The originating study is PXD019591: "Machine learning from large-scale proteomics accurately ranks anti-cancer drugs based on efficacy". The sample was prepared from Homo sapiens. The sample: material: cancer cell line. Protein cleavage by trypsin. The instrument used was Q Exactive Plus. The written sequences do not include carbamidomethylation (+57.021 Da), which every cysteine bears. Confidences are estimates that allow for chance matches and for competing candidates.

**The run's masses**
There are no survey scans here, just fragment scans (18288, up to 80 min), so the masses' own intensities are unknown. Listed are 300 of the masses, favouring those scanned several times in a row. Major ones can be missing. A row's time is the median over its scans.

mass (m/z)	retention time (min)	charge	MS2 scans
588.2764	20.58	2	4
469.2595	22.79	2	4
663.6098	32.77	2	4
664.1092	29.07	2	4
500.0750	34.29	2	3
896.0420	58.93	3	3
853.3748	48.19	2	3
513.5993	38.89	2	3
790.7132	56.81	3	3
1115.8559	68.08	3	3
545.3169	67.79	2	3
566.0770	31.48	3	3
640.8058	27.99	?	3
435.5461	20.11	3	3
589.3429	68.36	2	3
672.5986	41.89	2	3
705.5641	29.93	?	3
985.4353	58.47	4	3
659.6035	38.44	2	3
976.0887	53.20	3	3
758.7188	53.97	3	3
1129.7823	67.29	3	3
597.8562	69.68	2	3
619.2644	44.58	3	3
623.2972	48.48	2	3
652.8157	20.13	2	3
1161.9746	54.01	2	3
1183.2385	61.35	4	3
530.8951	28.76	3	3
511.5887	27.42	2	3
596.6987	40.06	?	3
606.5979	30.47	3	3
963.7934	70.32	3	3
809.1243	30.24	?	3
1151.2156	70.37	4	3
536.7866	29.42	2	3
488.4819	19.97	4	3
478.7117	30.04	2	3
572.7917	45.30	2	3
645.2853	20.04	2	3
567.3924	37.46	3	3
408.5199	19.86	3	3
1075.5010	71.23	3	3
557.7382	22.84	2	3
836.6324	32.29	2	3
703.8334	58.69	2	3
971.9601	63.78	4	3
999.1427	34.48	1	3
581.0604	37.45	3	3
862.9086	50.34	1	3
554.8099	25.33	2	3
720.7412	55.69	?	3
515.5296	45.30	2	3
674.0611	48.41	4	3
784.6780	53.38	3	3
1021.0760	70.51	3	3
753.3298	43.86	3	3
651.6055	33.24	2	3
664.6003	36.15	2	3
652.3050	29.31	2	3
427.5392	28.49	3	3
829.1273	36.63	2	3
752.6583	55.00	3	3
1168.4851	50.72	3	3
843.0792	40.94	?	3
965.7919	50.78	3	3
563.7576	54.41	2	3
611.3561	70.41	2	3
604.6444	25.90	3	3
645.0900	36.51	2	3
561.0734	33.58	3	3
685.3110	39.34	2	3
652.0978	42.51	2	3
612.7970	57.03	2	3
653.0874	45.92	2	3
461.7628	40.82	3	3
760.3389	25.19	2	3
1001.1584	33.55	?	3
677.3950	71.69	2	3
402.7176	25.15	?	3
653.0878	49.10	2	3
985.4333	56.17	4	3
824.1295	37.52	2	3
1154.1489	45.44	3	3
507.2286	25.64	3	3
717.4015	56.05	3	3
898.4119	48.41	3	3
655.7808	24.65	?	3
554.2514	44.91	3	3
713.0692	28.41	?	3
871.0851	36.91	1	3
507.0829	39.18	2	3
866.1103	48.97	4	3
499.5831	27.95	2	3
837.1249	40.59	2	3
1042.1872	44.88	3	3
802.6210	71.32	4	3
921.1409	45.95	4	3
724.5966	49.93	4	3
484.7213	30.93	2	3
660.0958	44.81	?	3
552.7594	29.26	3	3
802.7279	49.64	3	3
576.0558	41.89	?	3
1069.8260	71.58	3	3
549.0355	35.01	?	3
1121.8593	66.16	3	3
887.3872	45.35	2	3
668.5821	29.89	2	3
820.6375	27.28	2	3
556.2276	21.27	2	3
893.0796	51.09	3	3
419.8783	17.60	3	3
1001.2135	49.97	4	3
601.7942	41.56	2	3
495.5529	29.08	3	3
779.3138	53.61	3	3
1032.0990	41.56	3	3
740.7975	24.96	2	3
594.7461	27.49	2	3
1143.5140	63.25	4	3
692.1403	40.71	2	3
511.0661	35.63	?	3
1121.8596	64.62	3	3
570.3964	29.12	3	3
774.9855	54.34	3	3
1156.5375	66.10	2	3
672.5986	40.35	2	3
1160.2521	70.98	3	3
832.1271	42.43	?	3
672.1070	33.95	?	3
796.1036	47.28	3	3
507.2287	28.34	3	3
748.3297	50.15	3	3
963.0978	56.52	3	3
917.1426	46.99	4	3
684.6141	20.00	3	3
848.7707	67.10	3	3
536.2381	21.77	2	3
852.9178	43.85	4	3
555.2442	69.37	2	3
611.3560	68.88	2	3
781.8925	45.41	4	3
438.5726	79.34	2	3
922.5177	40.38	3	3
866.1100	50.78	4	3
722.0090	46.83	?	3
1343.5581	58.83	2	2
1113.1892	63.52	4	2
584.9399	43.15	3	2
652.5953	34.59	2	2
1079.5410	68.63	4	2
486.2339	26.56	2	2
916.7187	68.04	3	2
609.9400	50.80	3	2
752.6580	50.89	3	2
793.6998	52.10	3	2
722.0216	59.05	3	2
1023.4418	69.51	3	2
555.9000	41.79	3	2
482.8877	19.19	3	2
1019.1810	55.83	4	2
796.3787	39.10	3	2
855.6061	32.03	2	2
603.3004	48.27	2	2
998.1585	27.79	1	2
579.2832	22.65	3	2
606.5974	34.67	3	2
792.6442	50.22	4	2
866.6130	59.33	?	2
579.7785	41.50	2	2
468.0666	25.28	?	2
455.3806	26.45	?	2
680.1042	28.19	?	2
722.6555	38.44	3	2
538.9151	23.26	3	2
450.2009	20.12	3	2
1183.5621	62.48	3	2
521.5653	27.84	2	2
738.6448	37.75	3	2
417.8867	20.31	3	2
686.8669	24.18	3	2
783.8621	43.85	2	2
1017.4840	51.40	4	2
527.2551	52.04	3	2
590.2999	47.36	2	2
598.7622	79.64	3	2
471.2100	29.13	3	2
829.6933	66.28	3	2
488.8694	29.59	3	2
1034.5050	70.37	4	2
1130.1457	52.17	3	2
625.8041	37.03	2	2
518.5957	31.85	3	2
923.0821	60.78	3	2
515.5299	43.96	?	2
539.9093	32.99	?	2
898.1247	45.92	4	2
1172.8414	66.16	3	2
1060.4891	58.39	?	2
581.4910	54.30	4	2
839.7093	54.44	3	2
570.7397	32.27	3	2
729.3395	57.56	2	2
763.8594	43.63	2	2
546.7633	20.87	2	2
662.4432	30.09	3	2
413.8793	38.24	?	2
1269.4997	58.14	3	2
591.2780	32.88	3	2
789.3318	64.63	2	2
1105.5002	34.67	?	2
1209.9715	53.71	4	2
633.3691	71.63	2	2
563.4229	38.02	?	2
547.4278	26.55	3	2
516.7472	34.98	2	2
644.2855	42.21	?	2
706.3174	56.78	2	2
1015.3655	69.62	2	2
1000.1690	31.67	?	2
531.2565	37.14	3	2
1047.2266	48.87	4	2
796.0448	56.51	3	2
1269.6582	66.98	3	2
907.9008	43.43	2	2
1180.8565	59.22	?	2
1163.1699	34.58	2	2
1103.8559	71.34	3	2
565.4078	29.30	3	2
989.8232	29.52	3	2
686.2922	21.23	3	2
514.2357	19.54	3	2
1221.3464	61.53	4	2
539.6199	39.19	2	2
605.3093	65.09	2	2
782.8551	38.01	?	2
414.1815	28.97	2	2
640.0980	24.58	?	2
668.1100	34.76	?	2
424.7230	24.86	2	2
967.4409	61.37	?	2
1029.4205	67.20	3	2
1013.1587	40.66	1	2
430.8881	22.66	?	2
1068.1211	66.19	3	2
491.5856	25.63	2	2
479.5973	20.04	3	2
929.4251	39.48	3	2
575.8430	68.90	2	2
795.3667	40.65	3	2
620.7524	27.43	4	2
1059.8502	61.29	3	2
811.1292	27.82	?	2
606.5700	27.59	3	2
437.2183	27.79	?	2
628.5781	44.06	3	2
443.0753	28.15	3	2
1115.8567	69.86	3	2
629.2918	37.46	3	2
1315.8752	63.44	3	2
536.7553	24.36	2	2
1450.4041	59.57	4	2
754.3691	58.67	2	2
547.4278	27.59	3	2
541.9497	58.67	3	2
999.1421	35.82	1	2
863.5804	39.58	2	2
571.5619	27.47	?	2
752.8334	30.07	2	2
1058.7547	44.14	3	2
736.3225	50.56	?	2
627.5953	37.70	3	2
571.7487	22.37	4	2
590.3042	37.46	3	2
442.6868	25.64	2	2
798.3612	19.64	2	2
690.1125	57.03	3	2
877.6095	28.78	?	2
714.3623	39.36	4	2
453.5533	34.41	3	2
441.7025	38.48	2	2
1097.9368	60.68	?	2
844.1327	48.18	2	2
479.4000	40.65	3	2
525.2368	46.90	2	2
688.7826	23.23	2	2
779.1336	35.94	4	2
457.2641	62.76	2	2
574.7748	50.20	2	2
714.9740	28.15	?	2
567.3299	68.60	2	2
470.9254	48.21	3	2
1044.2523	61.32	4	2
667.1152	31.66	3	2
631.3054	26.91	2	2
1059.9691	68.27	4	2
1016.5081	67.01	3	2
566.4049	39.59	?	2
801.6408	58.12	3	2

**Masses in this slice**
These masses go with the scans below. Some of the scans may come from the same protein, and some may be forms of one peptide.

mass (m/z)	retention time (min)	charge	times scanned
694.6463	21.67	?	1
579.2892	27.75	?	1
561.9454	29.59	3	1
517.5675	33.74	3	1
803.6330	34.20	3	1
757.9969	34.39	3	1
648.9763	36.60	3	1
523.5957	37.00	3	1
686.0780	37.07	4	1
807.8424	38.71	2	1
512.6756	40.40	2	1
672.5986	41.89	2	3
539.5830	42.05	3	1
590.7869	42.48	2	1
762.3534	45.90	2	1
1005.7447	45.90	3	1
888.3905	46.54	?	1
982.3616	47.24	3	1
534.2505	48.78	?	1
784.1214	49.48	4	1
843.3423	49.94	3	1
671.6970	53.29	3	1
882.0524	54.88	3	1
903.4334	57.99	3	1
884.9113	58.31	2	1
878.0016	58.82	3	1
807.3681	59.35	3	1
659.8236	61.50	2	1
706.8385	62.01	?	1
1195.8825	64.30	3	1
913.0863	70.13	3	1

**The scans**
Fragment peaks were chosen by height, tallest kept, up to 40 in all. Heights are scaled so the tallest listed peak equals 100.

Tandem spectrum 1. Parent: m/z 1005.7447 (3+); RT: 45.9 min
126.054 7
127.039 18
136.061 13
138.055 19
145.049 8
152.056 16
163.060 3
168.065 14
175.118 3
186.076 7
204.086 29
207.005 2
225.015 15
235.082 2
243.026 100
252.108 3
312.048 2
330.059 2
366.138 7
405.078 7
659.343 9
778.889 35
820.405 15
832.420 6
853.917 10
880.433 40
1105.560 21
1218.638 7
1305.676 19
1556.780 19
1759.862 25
Assignments: y9 1105.560, y7 820.405, y10 1218.638, y1 175.118
Assignment: Q(+0.98)HDY(+79.97)SDYEDSSLEFLERCSSPLTR (very low, 15%) or QHDYS(+79.97)DYEDSSLEFLERCSSPLTR with an M+1 precursor (very low, 10%) or QHDY(+79.97)SDYEDSSLEFLERCSSPLTR with an M+1 precursor (very low, 5%) or QHDYSDY(+79.97)EDSSLEFLERCSSPLTR with an M+1 precursor (very low, 5%) or other (medium, 65%)
From: PHD finger protein 20-like protein 1 (PHF20L1, A8MW92), if the peptide is right

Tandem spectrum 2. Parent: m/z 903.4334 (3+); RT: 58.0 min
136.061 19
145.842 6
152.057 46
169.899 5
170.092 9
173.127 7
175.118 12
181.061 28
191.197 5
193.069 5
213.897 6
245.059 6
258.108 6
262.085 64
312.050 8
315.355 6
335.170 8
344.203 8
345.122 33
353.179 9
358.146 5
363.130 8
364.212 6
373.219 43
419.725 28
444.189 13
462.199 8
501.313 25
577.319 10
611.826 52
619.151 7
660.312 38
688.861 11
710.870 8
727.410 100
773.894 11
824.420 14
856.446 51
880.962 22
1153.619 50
Assignments: y6 727.410, b2 262.085, y11-H3PO4²⁺ 611.826, y7 856.446, y10 1153.619, y3 373.219, b3-H2O 345.122, y7-H2O²⁺ 419.725, y4 501.313, b4-H2O 444.189, y1 175.118, y10²⁺ 577.319, b3 363.130, y13-H3PO4²⁺ 710.870, b4 462.199, b2-NH3 245.059, internal EQ 258.108, y6²⁺ 364.212
Assignment: NM(+15.99)TVEQLLTGSPTS(+79.97)PTVEPEKPTR (medium, 80%) or NM(+15.99)TVEQLLTGS(+79.97)PTSPTVEPEKPTR (very low, 5%) or other (very low, 15%)
Too few site-determining ions to place the modification firmly.
From: (E3-independent) E2 ubiquitin-conjugating enzyme (UBE2O, Q9C0C9)

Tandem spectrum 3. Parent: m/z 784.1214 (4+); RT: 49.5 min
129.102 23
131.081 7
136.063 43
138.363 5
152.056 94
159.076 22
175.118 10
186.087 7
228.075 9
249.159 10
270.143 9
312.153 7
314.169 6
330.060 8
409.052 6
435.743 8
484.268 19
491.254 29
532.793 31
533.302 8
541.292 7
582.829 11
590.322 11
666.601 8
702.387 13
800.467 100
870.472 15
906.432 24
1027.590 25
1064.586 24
Assignments: y7 800.467, y4 491.254, y9 1027.590, b2 159.076, y13-H3PO4²⁺ 702.387, y10²⁺ 582.829, y5 590.322, y1 175.118, b6-H2O 541.292, a2 131.081
Assignment: TGSSLLKEEEEDGQEGS(+79.97)IHNLPLVTSQR (low, 60%) or TGSS(+79.97)LLKEEEEDGQEGSIHNLPLVTSQR (very low, 15%) or TGS(+79.97)SLLKEEEEDGQEGSIHNLPLVTSQR (very low, 15%)
Too few site-determining ions to place the modification firmly.
From: WD repeat and HMG-box DNA-binding protein 1 (WDHD1, O75717)

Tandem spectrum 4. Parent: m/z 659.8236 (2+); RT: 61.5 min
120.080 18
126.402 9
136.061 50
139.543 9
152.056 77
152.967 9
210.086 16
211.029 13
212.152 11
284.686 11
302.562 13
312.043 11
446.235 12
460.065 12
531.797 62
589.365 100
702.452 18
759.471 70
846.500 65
Assignments: y5 589.365, y7 759.471, y8 846.500, y10-H3PO4²⁺ 531.797, y6 702.452, imm(F) 120.080
Assignment: ASS(+79.97)FSGISILTR (low, 60%) or AS(+79.97)SFSGISILTR (very low, 30%)
Too few site-determining ions to place the modification firmly.
From: R3H domain-containing protein 2 (R3HDM2, Q9Y2K5)

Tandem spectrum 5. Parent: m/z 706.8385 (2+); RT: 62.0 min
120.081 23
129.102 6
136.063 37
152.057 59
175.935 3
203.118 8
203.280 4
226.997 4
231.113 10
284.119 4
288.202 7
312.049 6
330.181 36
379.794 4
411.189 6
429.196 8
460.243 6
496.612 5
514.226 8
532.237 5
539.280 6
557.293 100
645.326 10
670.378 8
Assignments: y5 557.293, b3-H3PO4 330.181, imm(F) 120.081, b2-H3PO4 231.113, b6-H3PO4 645.326, y6 670.378, internal PPTD 411.189, y4 460.243, y1-H2O 129.102, y5-H2O 539.280, b5-H3PO4 532.237
Assignment: T(+79.97)FVSDLLPPTDK (fairly high, 95%)
From: HEAT repeat-containing protein 3 (HEATR3, Q7Z4Q2)

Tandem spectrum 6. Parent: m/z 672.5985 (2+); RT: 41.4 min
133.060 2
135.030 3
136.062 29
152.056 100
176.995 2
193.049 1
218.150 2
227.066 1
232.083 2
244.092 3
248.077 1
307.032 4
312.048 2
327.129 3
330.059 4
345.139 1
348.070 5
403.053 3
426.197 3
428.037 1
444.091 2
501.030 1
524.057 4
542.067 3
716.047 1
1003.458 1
Assignments: no assignments
Assignment: no confident match

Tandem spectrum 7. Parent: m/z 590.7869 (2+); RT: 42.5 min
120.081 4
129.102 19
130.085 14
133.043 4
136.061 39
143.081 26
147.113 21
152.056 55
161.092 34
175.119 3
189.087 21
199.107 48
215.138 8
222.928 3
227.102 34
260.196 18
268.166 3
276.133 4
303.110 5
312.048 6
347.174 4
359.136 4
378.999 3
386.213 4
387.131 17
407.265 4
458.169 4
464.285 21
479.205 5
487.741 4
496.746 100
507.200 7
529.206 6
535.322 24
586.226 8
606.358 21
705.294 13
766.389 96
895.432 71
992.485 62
Assignments: y9²⁺ 496.746, y7 766.389, y8 895.432, y9 992.485, internal TP 199.107, a2 161.092, internal PE 227.102, internal AA 143.081, y5 535.322, y6 606.358, b2 189.087, y4 464.285, y1 147.113, y1-H2O 129.102, y2 260.196, internal PEC 387.131, y1-NH3 130.085, internal PECAAG 586.226, internal PECAA 529.206, internal CAA 303.110, internal PECA 458.169, y9-H2O²⁺ 487.741, imm(F) 120.081, internal AGF 276.133, y3 407.265, imm(C(cam)) 133.043, y5²⁺ 268.166
Assignment: STPECAAGFLK (high, 99%)
From: Coilin (COIL, P38432)

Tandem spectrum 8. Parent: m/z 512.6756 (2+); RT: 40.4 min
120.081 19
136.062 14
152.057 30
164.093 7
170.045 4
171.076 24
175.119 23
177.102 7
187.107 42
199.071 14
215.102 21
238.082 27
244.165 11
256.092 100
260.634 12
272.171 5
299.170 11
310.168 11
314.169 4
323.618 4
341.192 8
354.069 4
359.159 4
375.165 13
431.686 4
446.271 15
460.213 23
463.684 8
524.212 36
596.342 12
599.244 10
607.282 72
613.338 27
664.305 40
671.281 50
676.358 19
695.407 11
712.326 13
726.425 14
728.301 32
Assignments: b3-H3PO4 256.092, y5-CH4SO 607.282, y5 671.281, y6-CH4SO 664.305, y4 524.212, y6 728.301, y1 175.119, y4-CH4SO 460.213, imm(F) 120.081, b2-H3PO4 199.071, parent-H3PO4²⁺ 463.684, b3 354.069
Assignment: S(+79.97)EGFSM(+15.99)DR (high, 99%)
From: Hepatoma-derived growth factor-related protein 2 (HDGFL2, Q7Z4V5)

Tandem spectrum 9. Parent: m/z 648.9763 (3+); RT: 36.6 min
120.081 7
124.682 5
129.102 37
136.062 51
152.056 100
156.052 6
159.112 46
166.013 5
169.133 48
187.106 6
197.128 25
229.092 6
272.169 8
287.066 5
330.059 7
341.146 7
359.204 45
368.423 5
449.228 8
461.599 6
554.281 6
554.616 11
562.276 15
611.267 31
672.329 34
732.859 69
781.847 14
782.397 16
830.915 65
Assignments: y13-H3PO4²⁺ 732.859, y15-H3PO4²⁺ 830.915, internal VP-CO 169.133, a2 159.112, y3 359.204, y6 672.329, y10²⁺ 611.267, internal VP 197.128, y14-H3PO4²⁺ 782.397, y10-H3PO4²⁺ 562.276, y13²⁺ 781.847, y8-H3PO4²⁺ 449.228, y2 272.169, b2 187.106, internal NN 229.092
Assignment: SVPVNNLPERS(+79.97)PTDSPR (high, 98%)
From: Centromere protein F (CENPF, P49454)

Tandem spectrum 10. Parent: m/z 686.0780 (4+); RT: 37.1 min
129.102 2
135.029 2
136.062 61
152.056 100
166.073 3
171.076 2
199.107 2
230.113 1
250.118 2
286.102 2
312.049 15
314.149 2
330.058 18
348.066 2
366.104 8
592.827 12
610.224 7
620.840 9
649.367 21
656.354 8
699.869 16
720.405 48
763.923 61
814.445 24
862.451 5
Assignments: y14²⁺ 763.923, y13²⁺ 720.405, y15²⁺ 814.445, y11²⁺ 649.367, y10²⁺ 592.827, b3 366.104, b5 610.224, y16-H2O²⁺ 862.451, y1-H2O 129.102, b2 199.107, internal SAA 230.113
Assignment: PTS(+79.97)PFSTDSNTSAALSQSQRPRPTK (fairly high, 85%) or other (very low, 15%)
From: Roundabout homolog 2 (ROBO2, Q9HCK4)

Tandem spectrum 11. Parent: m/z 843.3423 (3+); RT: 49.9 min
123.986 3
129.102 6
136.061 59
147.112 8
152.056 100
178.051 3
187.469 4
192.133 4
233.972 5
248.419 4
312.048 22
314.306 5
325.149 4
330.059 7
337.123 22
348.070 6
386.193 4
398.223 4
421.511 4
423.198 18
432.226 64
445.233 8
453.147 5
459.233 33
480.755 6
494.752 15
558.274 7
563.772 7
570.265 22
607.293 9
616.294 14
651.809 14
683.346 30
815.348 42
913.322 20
Assignments: y4 432.226, y8-H3PO4 815.348, b8²⁺ 459.233, b6 683.346, b5 570.265, y8 913.322, b4 423.198, b9²⁺ 494.752, b13-H3PO4²⁺ 651.809, b12-H3PO4²⁺ 616.294, y1 147.112, y6-H3PO4 558.274, y1-H2O 129.102
Assignment: DGLHFLPHASSS(+79.97)AQSPCGS(+79.97)PGMK (low, 40%) or DGLHFLPHASS(+79.97)SAQSPCGS(+79.97)PGMK (very low, 25%) or DGLHFLPHAS(+79.97)SSAQSPCGS(+79.97)PGMK (very low, 25%) or DGLHFLPHASSSAQS(+79.97)PCGS(+79.97)PGMK (very low, 10%)
Too few site-determining ions to place the modification firmly.
From: Girdin (CCDC88A, Q3V6T2)

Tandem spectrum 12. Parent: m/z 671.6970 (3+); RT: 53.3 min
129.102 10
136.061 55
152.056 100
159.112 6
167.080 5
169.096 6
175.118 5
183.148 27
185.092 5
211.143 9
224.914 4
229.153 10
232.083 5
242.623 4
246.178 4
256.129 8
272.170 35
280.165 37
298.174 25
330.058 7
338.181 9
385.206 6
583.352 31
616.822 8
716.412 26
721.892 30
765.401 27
Assignments: internal SPL-H2O 280.165, y2 272.170, y5 583.352, y13²⁺ 721.892, y14²⁺ 765.401, y14-H3PO4²⁺ 716.412, internal SPL 298.174, y11²⁺ 616.822, b3-H2O 256.129, internal SSPL 385.206, b2-H2O 169.096, a2 159.112, y1 175.118
Assignment: VSSPLSPLSPGIKS(+79.97)PTIPR (medium, 65%) or VSSPLSPLS(+79.97)PGIKSPTIPR (very low, 25%)
Too few site-determining ions to place the modification firmly.
From: CTTNBP2 N-terminal-like protein (CTTNBP2NL, Q9P2B4)

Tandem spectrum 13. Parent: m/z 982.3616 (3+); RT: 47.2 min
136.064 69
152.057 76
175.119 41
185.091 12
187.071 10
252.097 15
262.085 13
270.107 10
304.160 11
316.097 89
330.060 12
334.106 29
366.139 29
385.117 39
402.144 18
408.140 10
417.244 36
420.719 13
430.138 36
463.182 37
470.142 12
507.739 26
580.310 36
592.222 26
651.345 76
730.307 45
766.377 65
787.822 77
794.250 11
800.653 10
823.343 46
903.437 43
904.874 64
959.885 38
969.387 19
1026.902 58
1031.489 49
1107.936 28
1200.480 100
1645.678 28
Assignments: y20-H3PO4²⁺ 1200.480, b3-H2O 316.097, y13-H3PO4²⁺ 787.822, y5 651.345, y6 766.377, y15-H3PO4²⁺ 904.874, y17-H3PO4²⁺ 1026.902, y8 1031.489, y14-H3PO4²⁺ 823.343, y12-H3PO4²⁺ 730.307, y7 903.437, y1 175.119, internal PSYD 463.182, y3 417.244, b4-H2O 430.138, y4 580.310, b3 334.106, y14-H3PO4 1645.678, internal PSYDE 592.222, y8-NH3²⁺ 507.739, y16-H3PO4²⁺ 969.387, internal M(+15.99)N 262.085, internal PS 185.091, y2 304.160, b2 187.071, internal YDE 408.140, b3-CH4SO 270.107
Assignment: EGM(+15.99)NPSYDEYADS(+79.97)DEDQHDAYLER (high, 99%)
From: FACT complex subunit SSRP1 (SSRP1, Q08945)

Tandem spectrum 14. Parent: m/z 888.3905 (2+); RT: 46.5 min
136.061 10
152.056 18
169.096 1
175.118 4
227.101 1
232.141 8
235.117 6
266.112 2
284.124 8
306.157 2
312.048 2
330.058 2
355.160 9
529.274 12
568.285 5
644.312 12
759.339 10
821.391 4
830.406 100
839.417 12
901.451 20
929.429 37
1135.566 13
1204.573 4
Assignments: y8 830.406, y9 901.451, y11 1135.566, y5 529.274, b4-H2O 355.160, y2 232.141, b3-H2O 284.124, internal PH 235.117, y11²⁺ 568.285, y1 175.118, y12-H3PO4 1204.573, internal PHA 306.157, internal AP 169.096
Assignment: (+42.01)-ATSATS(+79.97)PHAPGFPAEGR (low, 60%) or (+42.01)-ATS(+79.97)ATSPHAPGFPAEGR (very low, 20%) or (+42.01)-AT(+79.97)SATSPHAPGFPAEGR (very low, 5%)
Too few site-determining ions to place the modification firmly.
From: tRNA:m(4)X modification enzyme TRM13 homolog (TRMT13, Q9NUP7)

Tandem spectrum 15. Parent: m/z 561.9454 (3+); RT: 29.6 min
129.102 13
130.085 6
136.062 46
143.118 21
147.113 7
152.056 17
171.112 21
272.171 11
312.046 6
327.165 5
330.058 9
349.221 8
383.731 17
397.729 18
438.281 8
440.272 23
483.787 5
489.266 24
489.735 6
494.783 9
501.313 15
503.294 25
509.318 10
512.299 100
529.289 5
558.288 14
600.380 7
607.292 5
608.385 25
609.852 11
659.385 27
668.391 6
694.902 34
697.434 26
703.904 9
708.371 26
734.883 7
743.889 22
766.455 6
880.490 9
Assignments: y13-H3PO4²⁺ 708.371, b6-H3PO4 608.385, y5 489.266, y14-H3PO4²⁺ 743.889, b2 171.112, a2 143.118, y6-H3PO4 558.288, y1-H2O 129.102, y9-H3PO4 880.490, y1 147.113, y9²⁺ 489.735, y1-NH3 130.085, parent-H3PO4³⁺ 529.289
Assignment: VAVVRT(+79.97)PPKS(+79.97)PSSAK (fairly high, 85%) or other (very low, 15%)
From: Microtubule-associated protein tau (MAPT, P10636)

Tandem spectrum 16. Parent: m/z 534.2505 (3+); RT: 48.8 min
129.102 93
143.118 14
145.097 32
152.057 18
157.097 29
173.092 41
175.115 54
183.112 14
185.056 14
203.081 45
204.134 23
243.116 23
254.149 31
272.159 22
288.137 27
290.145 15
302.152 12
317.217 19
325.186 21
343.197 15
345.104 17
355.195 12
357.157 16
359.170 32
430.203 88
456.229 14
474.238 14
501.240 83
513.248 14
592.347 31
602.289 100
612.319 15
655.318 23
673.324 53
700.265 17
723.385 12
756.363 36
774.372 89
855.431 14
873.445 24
Assignments: y6-H3PO4 602.289, a2 129.102, y8-H3PO4 774.372, y4-H3PO4 430.203, y5-H3PO4 501.240, y7-H3PO4 673.324, internal TA 173.092, b4 359.170, internal TA-CO 145.097, internal AVT-H2O 254.149, b2 157.097, b3 288.137, y9-H3PO4 873.445, internal AVT 272.159, y6 700.265, internal AVTA 343.197, b7-H2O 612.319, y2 290.145, internal VMA 302.152
Assignment: GVMAVTAVTATAAS(+79.97)DR (high, 99%)
From: Hepatoma-derived growth factor-related protein 2 (HDGFL2, Q7Z4V5)

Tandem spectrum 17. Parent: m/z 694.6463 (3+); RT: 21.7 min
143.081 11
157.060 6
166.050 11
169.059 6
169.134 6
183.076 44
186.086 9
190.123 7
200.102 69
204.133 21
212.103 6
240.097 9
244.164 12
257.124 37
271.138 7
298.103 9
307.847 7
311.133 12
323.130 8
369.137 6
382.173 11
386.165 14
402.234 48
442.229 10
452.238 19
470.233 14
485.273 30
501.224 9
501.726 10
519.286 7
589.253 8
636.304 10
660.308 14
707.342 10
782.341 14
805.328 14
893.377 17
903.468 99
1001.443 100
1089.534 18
Assignments: y4 402.234, y5-H3PO4 485.273, y2 204.133, y8-NH3 893.377, y7 782.341, b5 470.233, b2 143.081, b4-NH3 382.173, b3 271.138
Assignment: AAQQAASSSGQGQQAQT(+79.97)PTGK (fairly high, 90%)
From: Casein kinase I isoform alpha (CSNK1A1, P48729)

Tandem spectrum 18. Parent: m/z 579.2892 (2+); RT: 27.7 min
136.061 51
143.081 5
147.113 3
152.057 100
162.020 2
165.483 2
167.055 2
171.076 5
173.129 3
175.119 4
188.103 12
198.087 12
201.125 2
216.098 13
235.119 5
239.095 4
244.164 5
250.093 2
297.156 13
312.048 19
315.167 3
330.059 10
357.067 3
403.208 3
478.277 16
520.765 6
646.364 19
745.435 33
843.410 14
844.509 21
Assignments: y7-H3PO4 745.435, y8-H3PO4 844.509, y6-H3PO4 646.364, y4 478.277, y7 843.410, b2 216.098, b3-H2O 297.156, a2 188.103, b2-H2O 198.087, y2 244.164, internal PH 235.119, internal TV-CO 173.129, y1 147.113, b3 315.167, internal TV 201.125
Assignment: NTVVVS(+79.97)PHPK (high, 99%)
From: DNA helicase MCM9 (MCM9, Q9NXL9)

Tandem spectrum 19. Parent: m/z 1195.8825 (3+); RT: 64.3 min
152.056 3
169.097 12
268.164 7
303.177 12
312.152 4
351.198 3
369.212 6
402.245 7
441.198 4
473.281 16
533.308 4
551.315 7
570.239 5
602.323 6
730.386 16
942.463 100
Assignments: y8 942.463, y6 730.386, y4 473.281, y2 303.177, internal PA 169.097, internal PAV 268.164, b6 551.315, y3 402.245, y5 602.323, internal PAVT 369.212, internal PVDEE 570.239, b6-H2O 533.308, internal PVDE 441.198, internal PVD 312.152
Assignment: GPSPLVTMT(+79.97)PAVPAVTPVDEESSDGEPDQEAVQR (very low, 15%) or GPSPLVTMTPAVPAVT(+79.97)PVDEESSDGEPDQEAVQR (very low, 15%) or GPSPLVTMTPAVPAVTPVDEESS(+79.97)DGEPDQEAVQR (very low, 10%) or GPSPLVTMTPAVPAVTPVDEES(+79.97)SDGEPDQEAVQR (very low, 10%) or other (low, 50%)
Too few site-determining ions to place the modification firmly.
From: a variant or close relative of Serine/threonine-protein kinase SIK3 (SIK3, Q9Y2K2), if the peptide is right

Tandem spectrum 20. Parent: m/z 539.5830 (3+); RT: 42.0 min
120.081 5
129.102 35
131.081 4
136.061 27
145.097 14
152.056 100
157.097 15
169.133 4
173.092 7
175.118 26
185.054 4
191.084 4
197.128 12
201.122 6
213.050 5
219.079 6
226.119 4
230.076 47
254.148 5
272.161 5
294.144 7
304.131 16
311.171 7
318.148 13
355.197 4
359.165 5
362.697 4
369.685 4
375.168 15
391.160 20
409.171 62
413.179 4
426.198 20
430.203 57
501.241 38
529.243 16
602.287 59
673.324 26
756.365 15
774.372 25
Compared with scan 16, the neutral mass is about 16.00 Da heavier. Shared peaks include scan 16's b2. Moved by the same mass: that scan's b3 to 304.131, b4 to 375.168.
Assignments: y6-H3PO4 602.287, y4-H3PO4 430.203, y5-H3PO4 501.241, a2 129.102, y1 175.118, y7-H3PO4 673.324, y8-H3PO4 774.372, b3 304.131, b2 157.097, b4 375.168, internal TA-CO 145.097, internal VM(+15.99)A 318.148, b4-CH4SO 311.171, internal TA 173.092, internal VT 201.122, internal M(+15.99)A 219.079, internal AVT 272.161, internal AVT-H2O 254.148, y3-H3PO4 359.165, internal M(+15.99)A-CO 191.084
Assignment: GVM(+15.99)AVTAVTATAAS(+79.97)DR (fairly high, 90%)
From: Hepatoma-derived growth factor-related protein 2 (HDGFL2, Q7Z4V5)

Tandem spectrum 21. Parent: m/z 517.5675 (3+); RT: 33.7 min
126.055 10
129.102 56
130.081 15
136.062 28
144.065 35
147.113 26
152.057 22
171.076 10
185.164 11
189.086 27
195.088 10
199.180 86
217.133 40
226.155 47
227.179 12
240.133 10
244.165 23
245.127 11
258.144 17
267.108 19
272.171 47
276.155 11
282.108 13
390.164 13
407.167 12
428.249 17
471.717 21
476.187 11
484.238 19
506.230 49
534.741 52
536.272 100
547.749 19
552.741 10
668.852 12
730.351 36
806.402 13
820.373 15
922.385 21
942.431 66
Assignments: y4 536.272, a2 199.180, y8 942.431, y1-H2O 129.102, y9-H3PO4²⁺ 506.230, y6 730.351, y1 147.113, y8²⁺ 471.717, y2-H2O 258.144, internal PYE 390.164, internal PDGH 407.167, y2 276.155
Assignment: ILNTS(+79.97)PDGHPYEK (high, 98%)
From: Zinc finger protein 239 (ZNF239, Q16600)

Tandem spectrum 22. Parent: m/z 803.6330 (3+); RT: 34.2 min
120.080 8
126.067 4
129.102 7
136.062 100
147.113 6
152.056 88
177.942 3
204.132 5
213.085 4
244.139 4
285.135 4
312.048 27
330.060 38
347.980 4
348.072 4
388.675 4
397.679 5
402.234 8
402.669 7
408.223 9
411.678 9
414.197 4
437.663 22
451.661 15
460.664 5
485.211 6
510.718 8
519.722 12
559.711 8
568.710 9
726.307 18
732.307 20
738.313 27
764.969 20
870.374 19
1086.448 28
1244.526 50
Assignments: y12 1244.526, y10 1086.448, y8 870.374, y4 408.223, imm(F) 120.080, y1-H2O 129.102, y1 147.113, b8-H3PO4²⁺ 460.664, b2 244.139
Assignment: RSS(+79.97)TSS(+79.97)DHFSASECSSQGGFK (very low, 20%) or RSS(+79.97)TS(+79.97)SDHFSASECSSQGGFK (very low, 15%) or RSSTS(+79.97)S(+79.97)DHFSASECSSQGGFK (very low, 10%) or RSST(+79.97)SS(+79.97)DHFSASECSSQGGFK (very low, 10%) or other (low, 45%)
Too few site-determining ions to place the modification firmly.
From: Protocadherin-9 (PCDH9, Q9HC56), if the peptide is right

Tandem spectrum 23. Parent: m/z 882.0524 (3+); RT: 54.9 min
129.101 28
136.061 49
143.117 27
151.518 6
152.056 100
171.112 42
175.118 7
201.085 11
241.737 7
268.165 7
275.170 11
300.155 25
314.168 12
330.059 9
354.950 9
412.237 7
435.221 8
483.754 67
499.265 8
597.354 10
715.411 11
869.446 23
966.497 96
Assignments: y10 966.497, y10²⁺ 483.754, b2 171.112, y1-H2O 129.101, a2 143.117, b3 300.155, y9 869.446, internal AEL 314.168, y3 275.170, internal AE 201.085, b6 597.354, y9²⁺ 435.221, y5 499.265
Assignment: VAELALS(+79.97)LSSTS(+79.97)DDEPPSSVSHGAK (very low, 10%) or VAELALSLS(+79.97)STS(+79.97)DDEPPSSVSHGAK (very low, 10%) or VAELALS(+79.97)LS(+79.97)STSDDEPPSSVSHGAK (very low, 10%) or VAELALS(+79.97)LSS(+79.97)TSDDEPPSSVSHGAK (very low, 10%) or other (low, 60%)
Too few site-determining ions to place the modification firmly.
From: Cap-specific mRNA (nucleoside-2'-O-)-methyltransferase 1 (CMTR1, Q8N1G2), if the peptide is right

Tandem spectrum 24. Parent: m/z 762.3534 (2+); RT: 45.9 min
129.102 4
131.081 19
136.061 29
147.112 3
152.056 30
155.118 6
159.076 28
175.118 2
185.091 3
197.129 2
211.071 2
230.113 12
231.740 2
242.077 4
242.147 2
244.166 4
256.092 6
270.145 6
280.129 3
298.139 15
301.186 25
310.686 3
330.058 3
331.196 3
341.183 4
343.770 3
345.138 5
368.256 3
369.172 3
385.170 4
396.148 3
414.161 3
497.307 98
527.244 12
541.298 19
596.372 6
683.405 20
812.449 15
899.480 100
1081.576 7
Assignments: y9 899.480, y5 497.307, b2 159.076, y3 301.186, y7 683.405, y11-H3PO4²⁺ 541.298, a2 131.081, y8 812.449, b6-H3PO4 527.244, b3 230.113, y11-H3PO4 1081.576, y6 596.372, b4 345.138, y1-H2O 129.102, y2 244.166, b5-H3PO4 414.161, y1 147.112, internal VP 197.129
Assignment: SAADS(+79.97)ISESVPVGPK (high, 99%)
From: Ubiquitin carboxyl-terminal hydrolase 5 (USP5, P45974)

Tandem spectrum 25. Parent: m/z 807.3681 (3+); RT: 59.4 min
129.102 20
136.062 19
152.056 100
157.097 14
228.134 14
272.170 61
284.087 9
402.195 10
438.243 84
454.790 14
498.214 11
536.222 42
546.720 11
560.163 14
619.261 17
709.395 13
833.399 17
Assignments: y4-H3PO4 438.243, y2 272.170, y4 536.222, a2 129.102, y7-H3PO4 833.399, y5-H3PO4 619.261, b2 157.097, b3 228.134, b5 402.195
Assignment: GVASSPAISFGQQSTATLT(+79.97)PS(+79.97)PR (medium, 80%) or GVASSPAISFGQQSTAT(+79.97)LTPS(+79.97)PR (very low, 5%) or other (very low, 15%)
Too few site-determining ions to place the modification firmly.
From: Roundabout homolog 2 (ROBO2, Q9HCK4)

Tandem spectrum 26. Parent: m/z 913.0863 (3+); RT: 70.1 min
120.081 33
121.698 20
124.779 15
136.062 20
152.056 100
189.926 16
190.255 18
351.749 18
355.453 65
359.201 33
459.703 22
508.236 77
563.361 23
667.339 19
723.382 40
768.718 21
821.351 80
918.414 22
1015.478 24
Assignments: y7 821.351, y9²⁺ 508.236, y7-H3PO4 723.382, imm(F) 120.081, y3 359.201, y9 1015.478, b6-H3PO4 563.361, y8 918.414, y8²⁺ 459.703
Assignment: T(+79.97)PGVLLPGAGGAAGFGMTSPPPPTS(+79.97)PSR (very low, 35%) or TPGVLLPGAGGAAGFGMTS(+79.97)PPPPTS(+79.97)PSR (very low, 10%) or TPGVLLPGAGGAAGFGMT(+79.97)SPPPPTS(+79.97)PSR (very low, 5%) or T(+79.97)PGVLLPGAGGAAGFGMTSPPPPT(+79.97)SPSR (very low, 5%) or other (low, 45%)
Too few site-determining ions to place the modification firmly.
From: E1A-binding protein p400 (EP400, Q96L91) (or a close relative), if the peptide is right

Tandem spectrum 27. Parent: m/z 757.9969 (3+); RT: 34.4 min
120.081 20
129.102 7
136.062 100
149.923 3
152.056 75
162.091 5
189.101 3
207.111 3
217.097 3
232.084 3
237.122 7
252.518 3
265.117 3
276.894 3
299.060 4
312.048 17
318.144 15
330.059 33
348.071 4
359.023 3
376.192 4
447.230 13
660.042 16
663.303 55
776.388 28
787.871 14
Assignments: y7 663.303, y8 776.388, imm(F) 120.081, b3-H2O 318.144, y15-H3PO4²⁺ 787.871, y5 447.230, y4 376.192, b2-H2O 217.097, a2 207.111
Assignment: FSTYTS(+79.97)DKDENKLSEASGGR (low, 55%) or FS(+79.97)TYTSDKDENKLSEASGGR (very low, 20%) or FST(+79.97)YTSDKDENKLSEASGGR (very low, 5%) or other (very low, 20%)
Too few site-determining ions to place the modification firmly.
From: Zinc finger CCCH domain-containing protein 15 (ZC3H15, Q8WU90)

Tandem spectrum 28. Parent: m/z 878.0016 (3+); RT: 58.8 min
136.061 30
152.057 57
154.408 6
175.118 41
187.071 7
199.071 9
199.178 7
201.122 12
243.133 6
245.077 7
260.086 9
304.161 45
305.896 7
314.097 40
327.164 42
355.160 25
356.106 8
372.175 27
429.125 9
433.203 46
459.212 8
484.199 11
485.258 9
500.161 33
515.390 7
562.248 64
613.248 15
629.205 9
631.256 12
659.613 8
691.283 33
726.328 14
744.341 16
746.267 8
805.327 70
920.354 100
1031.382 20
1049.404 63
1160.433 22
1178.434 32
Assignments: y7 920.354, y6 805.327, y4 562.248, y8 1049.404, y3 433.203, y2 304.161, y1 175.118, y5 691.283, y9 1178.434, internal IEE 372.175, b4-H2O 355.160, y9-H2O 1160.433, y8-H2O 1031.382, b7 744.341, b6-H2O 613.248, b7-H2O 726.328, internal SI 201.122, b6 631.256, b5-H2O 484.199, b3 260.086, internal IEEI 485.258, y12-H3PO4²⁺ 746.267, internal ED 245.077, internal AD 187.071, internal IE 243.133
Assignment: GDSIEEILADS(+79.97)EDEEDNEEEER (high, 99%)
From: RRP12-like protein (RRP12, Q5JTH9)

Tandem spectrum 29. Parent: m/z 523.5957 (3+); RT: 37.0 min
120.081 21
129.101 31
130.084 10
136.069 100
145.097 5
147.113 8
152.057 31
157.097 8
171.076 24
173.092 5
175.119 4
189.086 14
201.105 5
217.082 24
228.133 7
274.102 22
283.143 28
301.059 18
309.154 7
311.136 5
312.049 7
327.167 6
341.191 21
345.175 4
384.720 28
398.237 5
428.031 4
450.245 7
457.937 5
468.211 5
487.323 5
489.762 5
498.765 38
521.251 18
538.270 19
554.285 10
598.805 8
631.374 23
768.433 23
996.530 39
Assignments: y10 996.530, y10²⁺ 498.765, y1-H2O 129.101, y8²⁺ 384.720, b2 217.082, y7 631.374, y8 768.433, b3 274.102, a2 189.086, y1-NH3 130.084, y11-H2O²⁺ 554.285, internal GV 157.097, y12²⁺ 598.805, y1 147.113, internal GVA 228.133, y9²⁺ 450.245, y10-H2O²⁺ 489.762, y5 487.323
Assignment: TDGVAEPMHGSLAGVK (high, 99%)
From: Activity-dependent neuroprotector homeobox protein (ADNP, Q9H2P0)

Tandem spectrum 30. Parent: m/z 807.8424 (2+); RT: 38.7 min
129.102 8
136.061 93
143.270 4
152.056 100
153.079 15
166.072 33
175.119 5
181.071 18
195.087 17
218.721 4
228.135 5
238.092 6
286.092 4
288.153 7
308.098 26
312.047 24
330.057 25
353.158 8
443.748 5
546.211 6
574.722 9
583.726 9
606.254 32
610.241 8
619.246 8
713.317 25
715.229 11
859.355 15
Assignments: no assignments
Assignment: unassigned

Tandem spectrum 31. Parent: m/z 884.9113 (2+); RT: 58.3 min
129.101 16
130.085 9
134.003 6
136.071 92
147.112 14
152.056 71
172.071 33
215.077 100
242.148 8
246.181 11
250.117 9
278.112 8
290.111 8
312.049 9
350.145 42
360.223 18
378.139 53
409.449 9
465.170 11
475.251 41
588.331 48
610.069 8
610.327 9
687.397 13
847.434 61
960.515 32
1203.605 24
Assignments: b2 215.077, y7 847.434, b3 378.139, y5 588.331, a3 350.145, y4 475.251, y8 960.515, y10 1203.605, y3 360.223, y1-H2O 129.101, y1 147.112, y6 687.397, b4 465.170, y2 246.181, internal NY-CO 250.117, y1-NH3 130.085, internal NY 278.112, internal QL 242.148
Assignment: (+43.01)-GNYSTDQLCVLDNVK (fairly high, 85%) or other (very low, 15%)
From: HEAT repeat-containing protein 3 (HEATR3, Q7Z4Q2)

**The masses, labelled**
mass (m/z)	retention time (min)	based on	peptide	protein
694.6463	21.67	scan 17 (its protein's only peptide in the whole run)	AAQQAASSSGQGQQAQT(+79.97)PTGK	CSNK1A1 (rests on one peptide)
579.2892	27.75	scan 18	NTVVVS(+79.97)PHPK	MCM9
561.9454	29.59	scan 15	VAVVRT(+79.97)PPKS(+79.97)PSSAK	MAPT
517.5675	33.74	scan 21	ILNTS(+79.97)PDGHPYEK	ZNF239
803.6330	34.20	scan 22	RSS(+79.97)TSS(+79.97)DHFSASECSSQGGFK (only a guess)	PCDH9, if the peptide is right
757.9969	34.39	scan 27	FSTYTS(+79.97)DKDENKLSEASGGR (site uncertain)	ZC3H15
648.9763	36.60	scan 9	SVPVNNLPERS(+79.97)PTDSPR	CENPF
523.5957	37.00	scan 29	TDGVAEPMHGSLAGVK	ADNP
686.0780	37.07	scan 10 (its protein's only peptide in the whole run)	PTS(+79.97)PFSTDSNTSAALSQSQRPRPTK	ROBO2 (rests on one peptide)
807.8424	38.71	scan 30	unassigned	-
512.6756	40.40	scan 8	S(+79.97)EGFSM(+15.99)DR	HDGFL2
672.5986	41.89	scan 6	unassigned	-
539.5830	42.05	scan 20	GVM(+15.99)AVTAVTATAAS(+79.97)DR	HDGFL2
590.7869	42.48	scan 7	STPECAAGFLK	COIL
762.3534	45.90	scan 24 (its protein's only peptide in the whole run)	SAADS(+79.97)ISESVPVGPK	USP5 (rests on one peptide)
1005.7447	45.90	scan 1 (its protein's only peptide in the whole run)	Q(+0.98)HDY(+79.97)SDYEDSSLEFLERCSSPLTR (only a guess)	PHF20L1, if the peptide is right (rests on one peptide)
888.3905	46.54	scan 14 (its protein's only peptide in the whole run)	(+42.01)-ATSATS(+79.97)PHAPGFPAEGR (site uncertain)	TRMT13 (rests on one peptide)
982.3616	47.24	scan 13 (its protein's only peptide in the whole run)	EGM(+15.99)NPSYDEYADS(+79.97)DEDQHDAYLER	SSRP1 (rests on one peptide)
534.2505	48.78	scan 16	GVMAVTAVTATAAS(+79.97)DR	HDGFL2
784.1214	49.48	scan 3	TGSSLLKEEEEDGQEGS(+79.97)IHNLPLVTSQR (site uncertain)	WDHD1
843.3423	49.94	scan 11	DGLHFLPHASSS(+79.97)AQSPCGS(+79.97)PGMK (site uncertain)	CCDC88A
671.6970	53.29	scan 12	VSSPLSPLSPGIKS(+79.97)PTIPR (site uncertain)	CTTNBP2NL
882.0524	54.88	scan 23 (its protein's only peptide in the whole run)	VAELALS(+79.97)LSSTS(+79.97)DDEPPSSVSHGAK (only a guess)	CMTR1, if the peptide is right (rests on one peptide)
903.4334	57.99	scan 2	NM(+15.99)TVEQLLTGSPTS(+79.97)PTVEPEKPTR (site uncertain)	UBE2O
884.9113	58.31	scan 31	(+43.01)-GNYSTDQLCVLDNVK	HEATR3
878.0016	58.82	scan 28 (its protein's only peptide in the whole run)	GDSIEEILADS(+79.97)EDEEDNEEEER	RRP12 (rests on one peptide)
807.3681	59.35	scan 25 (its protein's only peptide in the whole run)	GVASSPAISFGQQSTATLT(+79.97)PS(+79.97)PR (site uncertain)	ROBO2 (rests on one peptide)
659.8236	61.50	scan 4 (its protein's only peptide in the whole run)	ASS(+79.97)FSGISILTR (site uncertain)	R3HDM2 (rests on one peptide)
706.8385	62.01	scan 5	T(+79.97)FVSDLLPPTDK	HEATR3
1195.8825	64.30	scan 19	GPSPLVTMT(+79.97)PAVPAVTPVDEESSDGEPDQEAVQR (only a guess)	a variant or close relative of SIK3, if the peptide is right
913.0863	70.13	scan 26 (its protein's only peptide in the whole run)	T(+79.97)PGVLLPGAGGAAGFGMTSPPPPTS(+79.97)PSR (only a guess)	EP400 (or a close relative), if the peptide is right (rests on one peptide)

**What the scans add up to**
- Scans 5 and 31: 2 peptides of HEAT repeat-containing protein 3 (HEATR3, Q7Z4Q2). These scans cover residues 340-351 and 647-661 of its 680 residues.
- Scans 8, 16 and 20: 2 peptides of Hepatoma-derived growth factor-related protein 2 (HDGFL2, Q7Z4V5). These scans cover residues 124-139 and 454-461 of its 671 residues.
- Scans 10 and 25: 2 peptides of Roundabout homolog 2 (ROBO2, Q9HCK4). These scans cover residues 1136-1158 and 1265-1289 of its 1378 residues.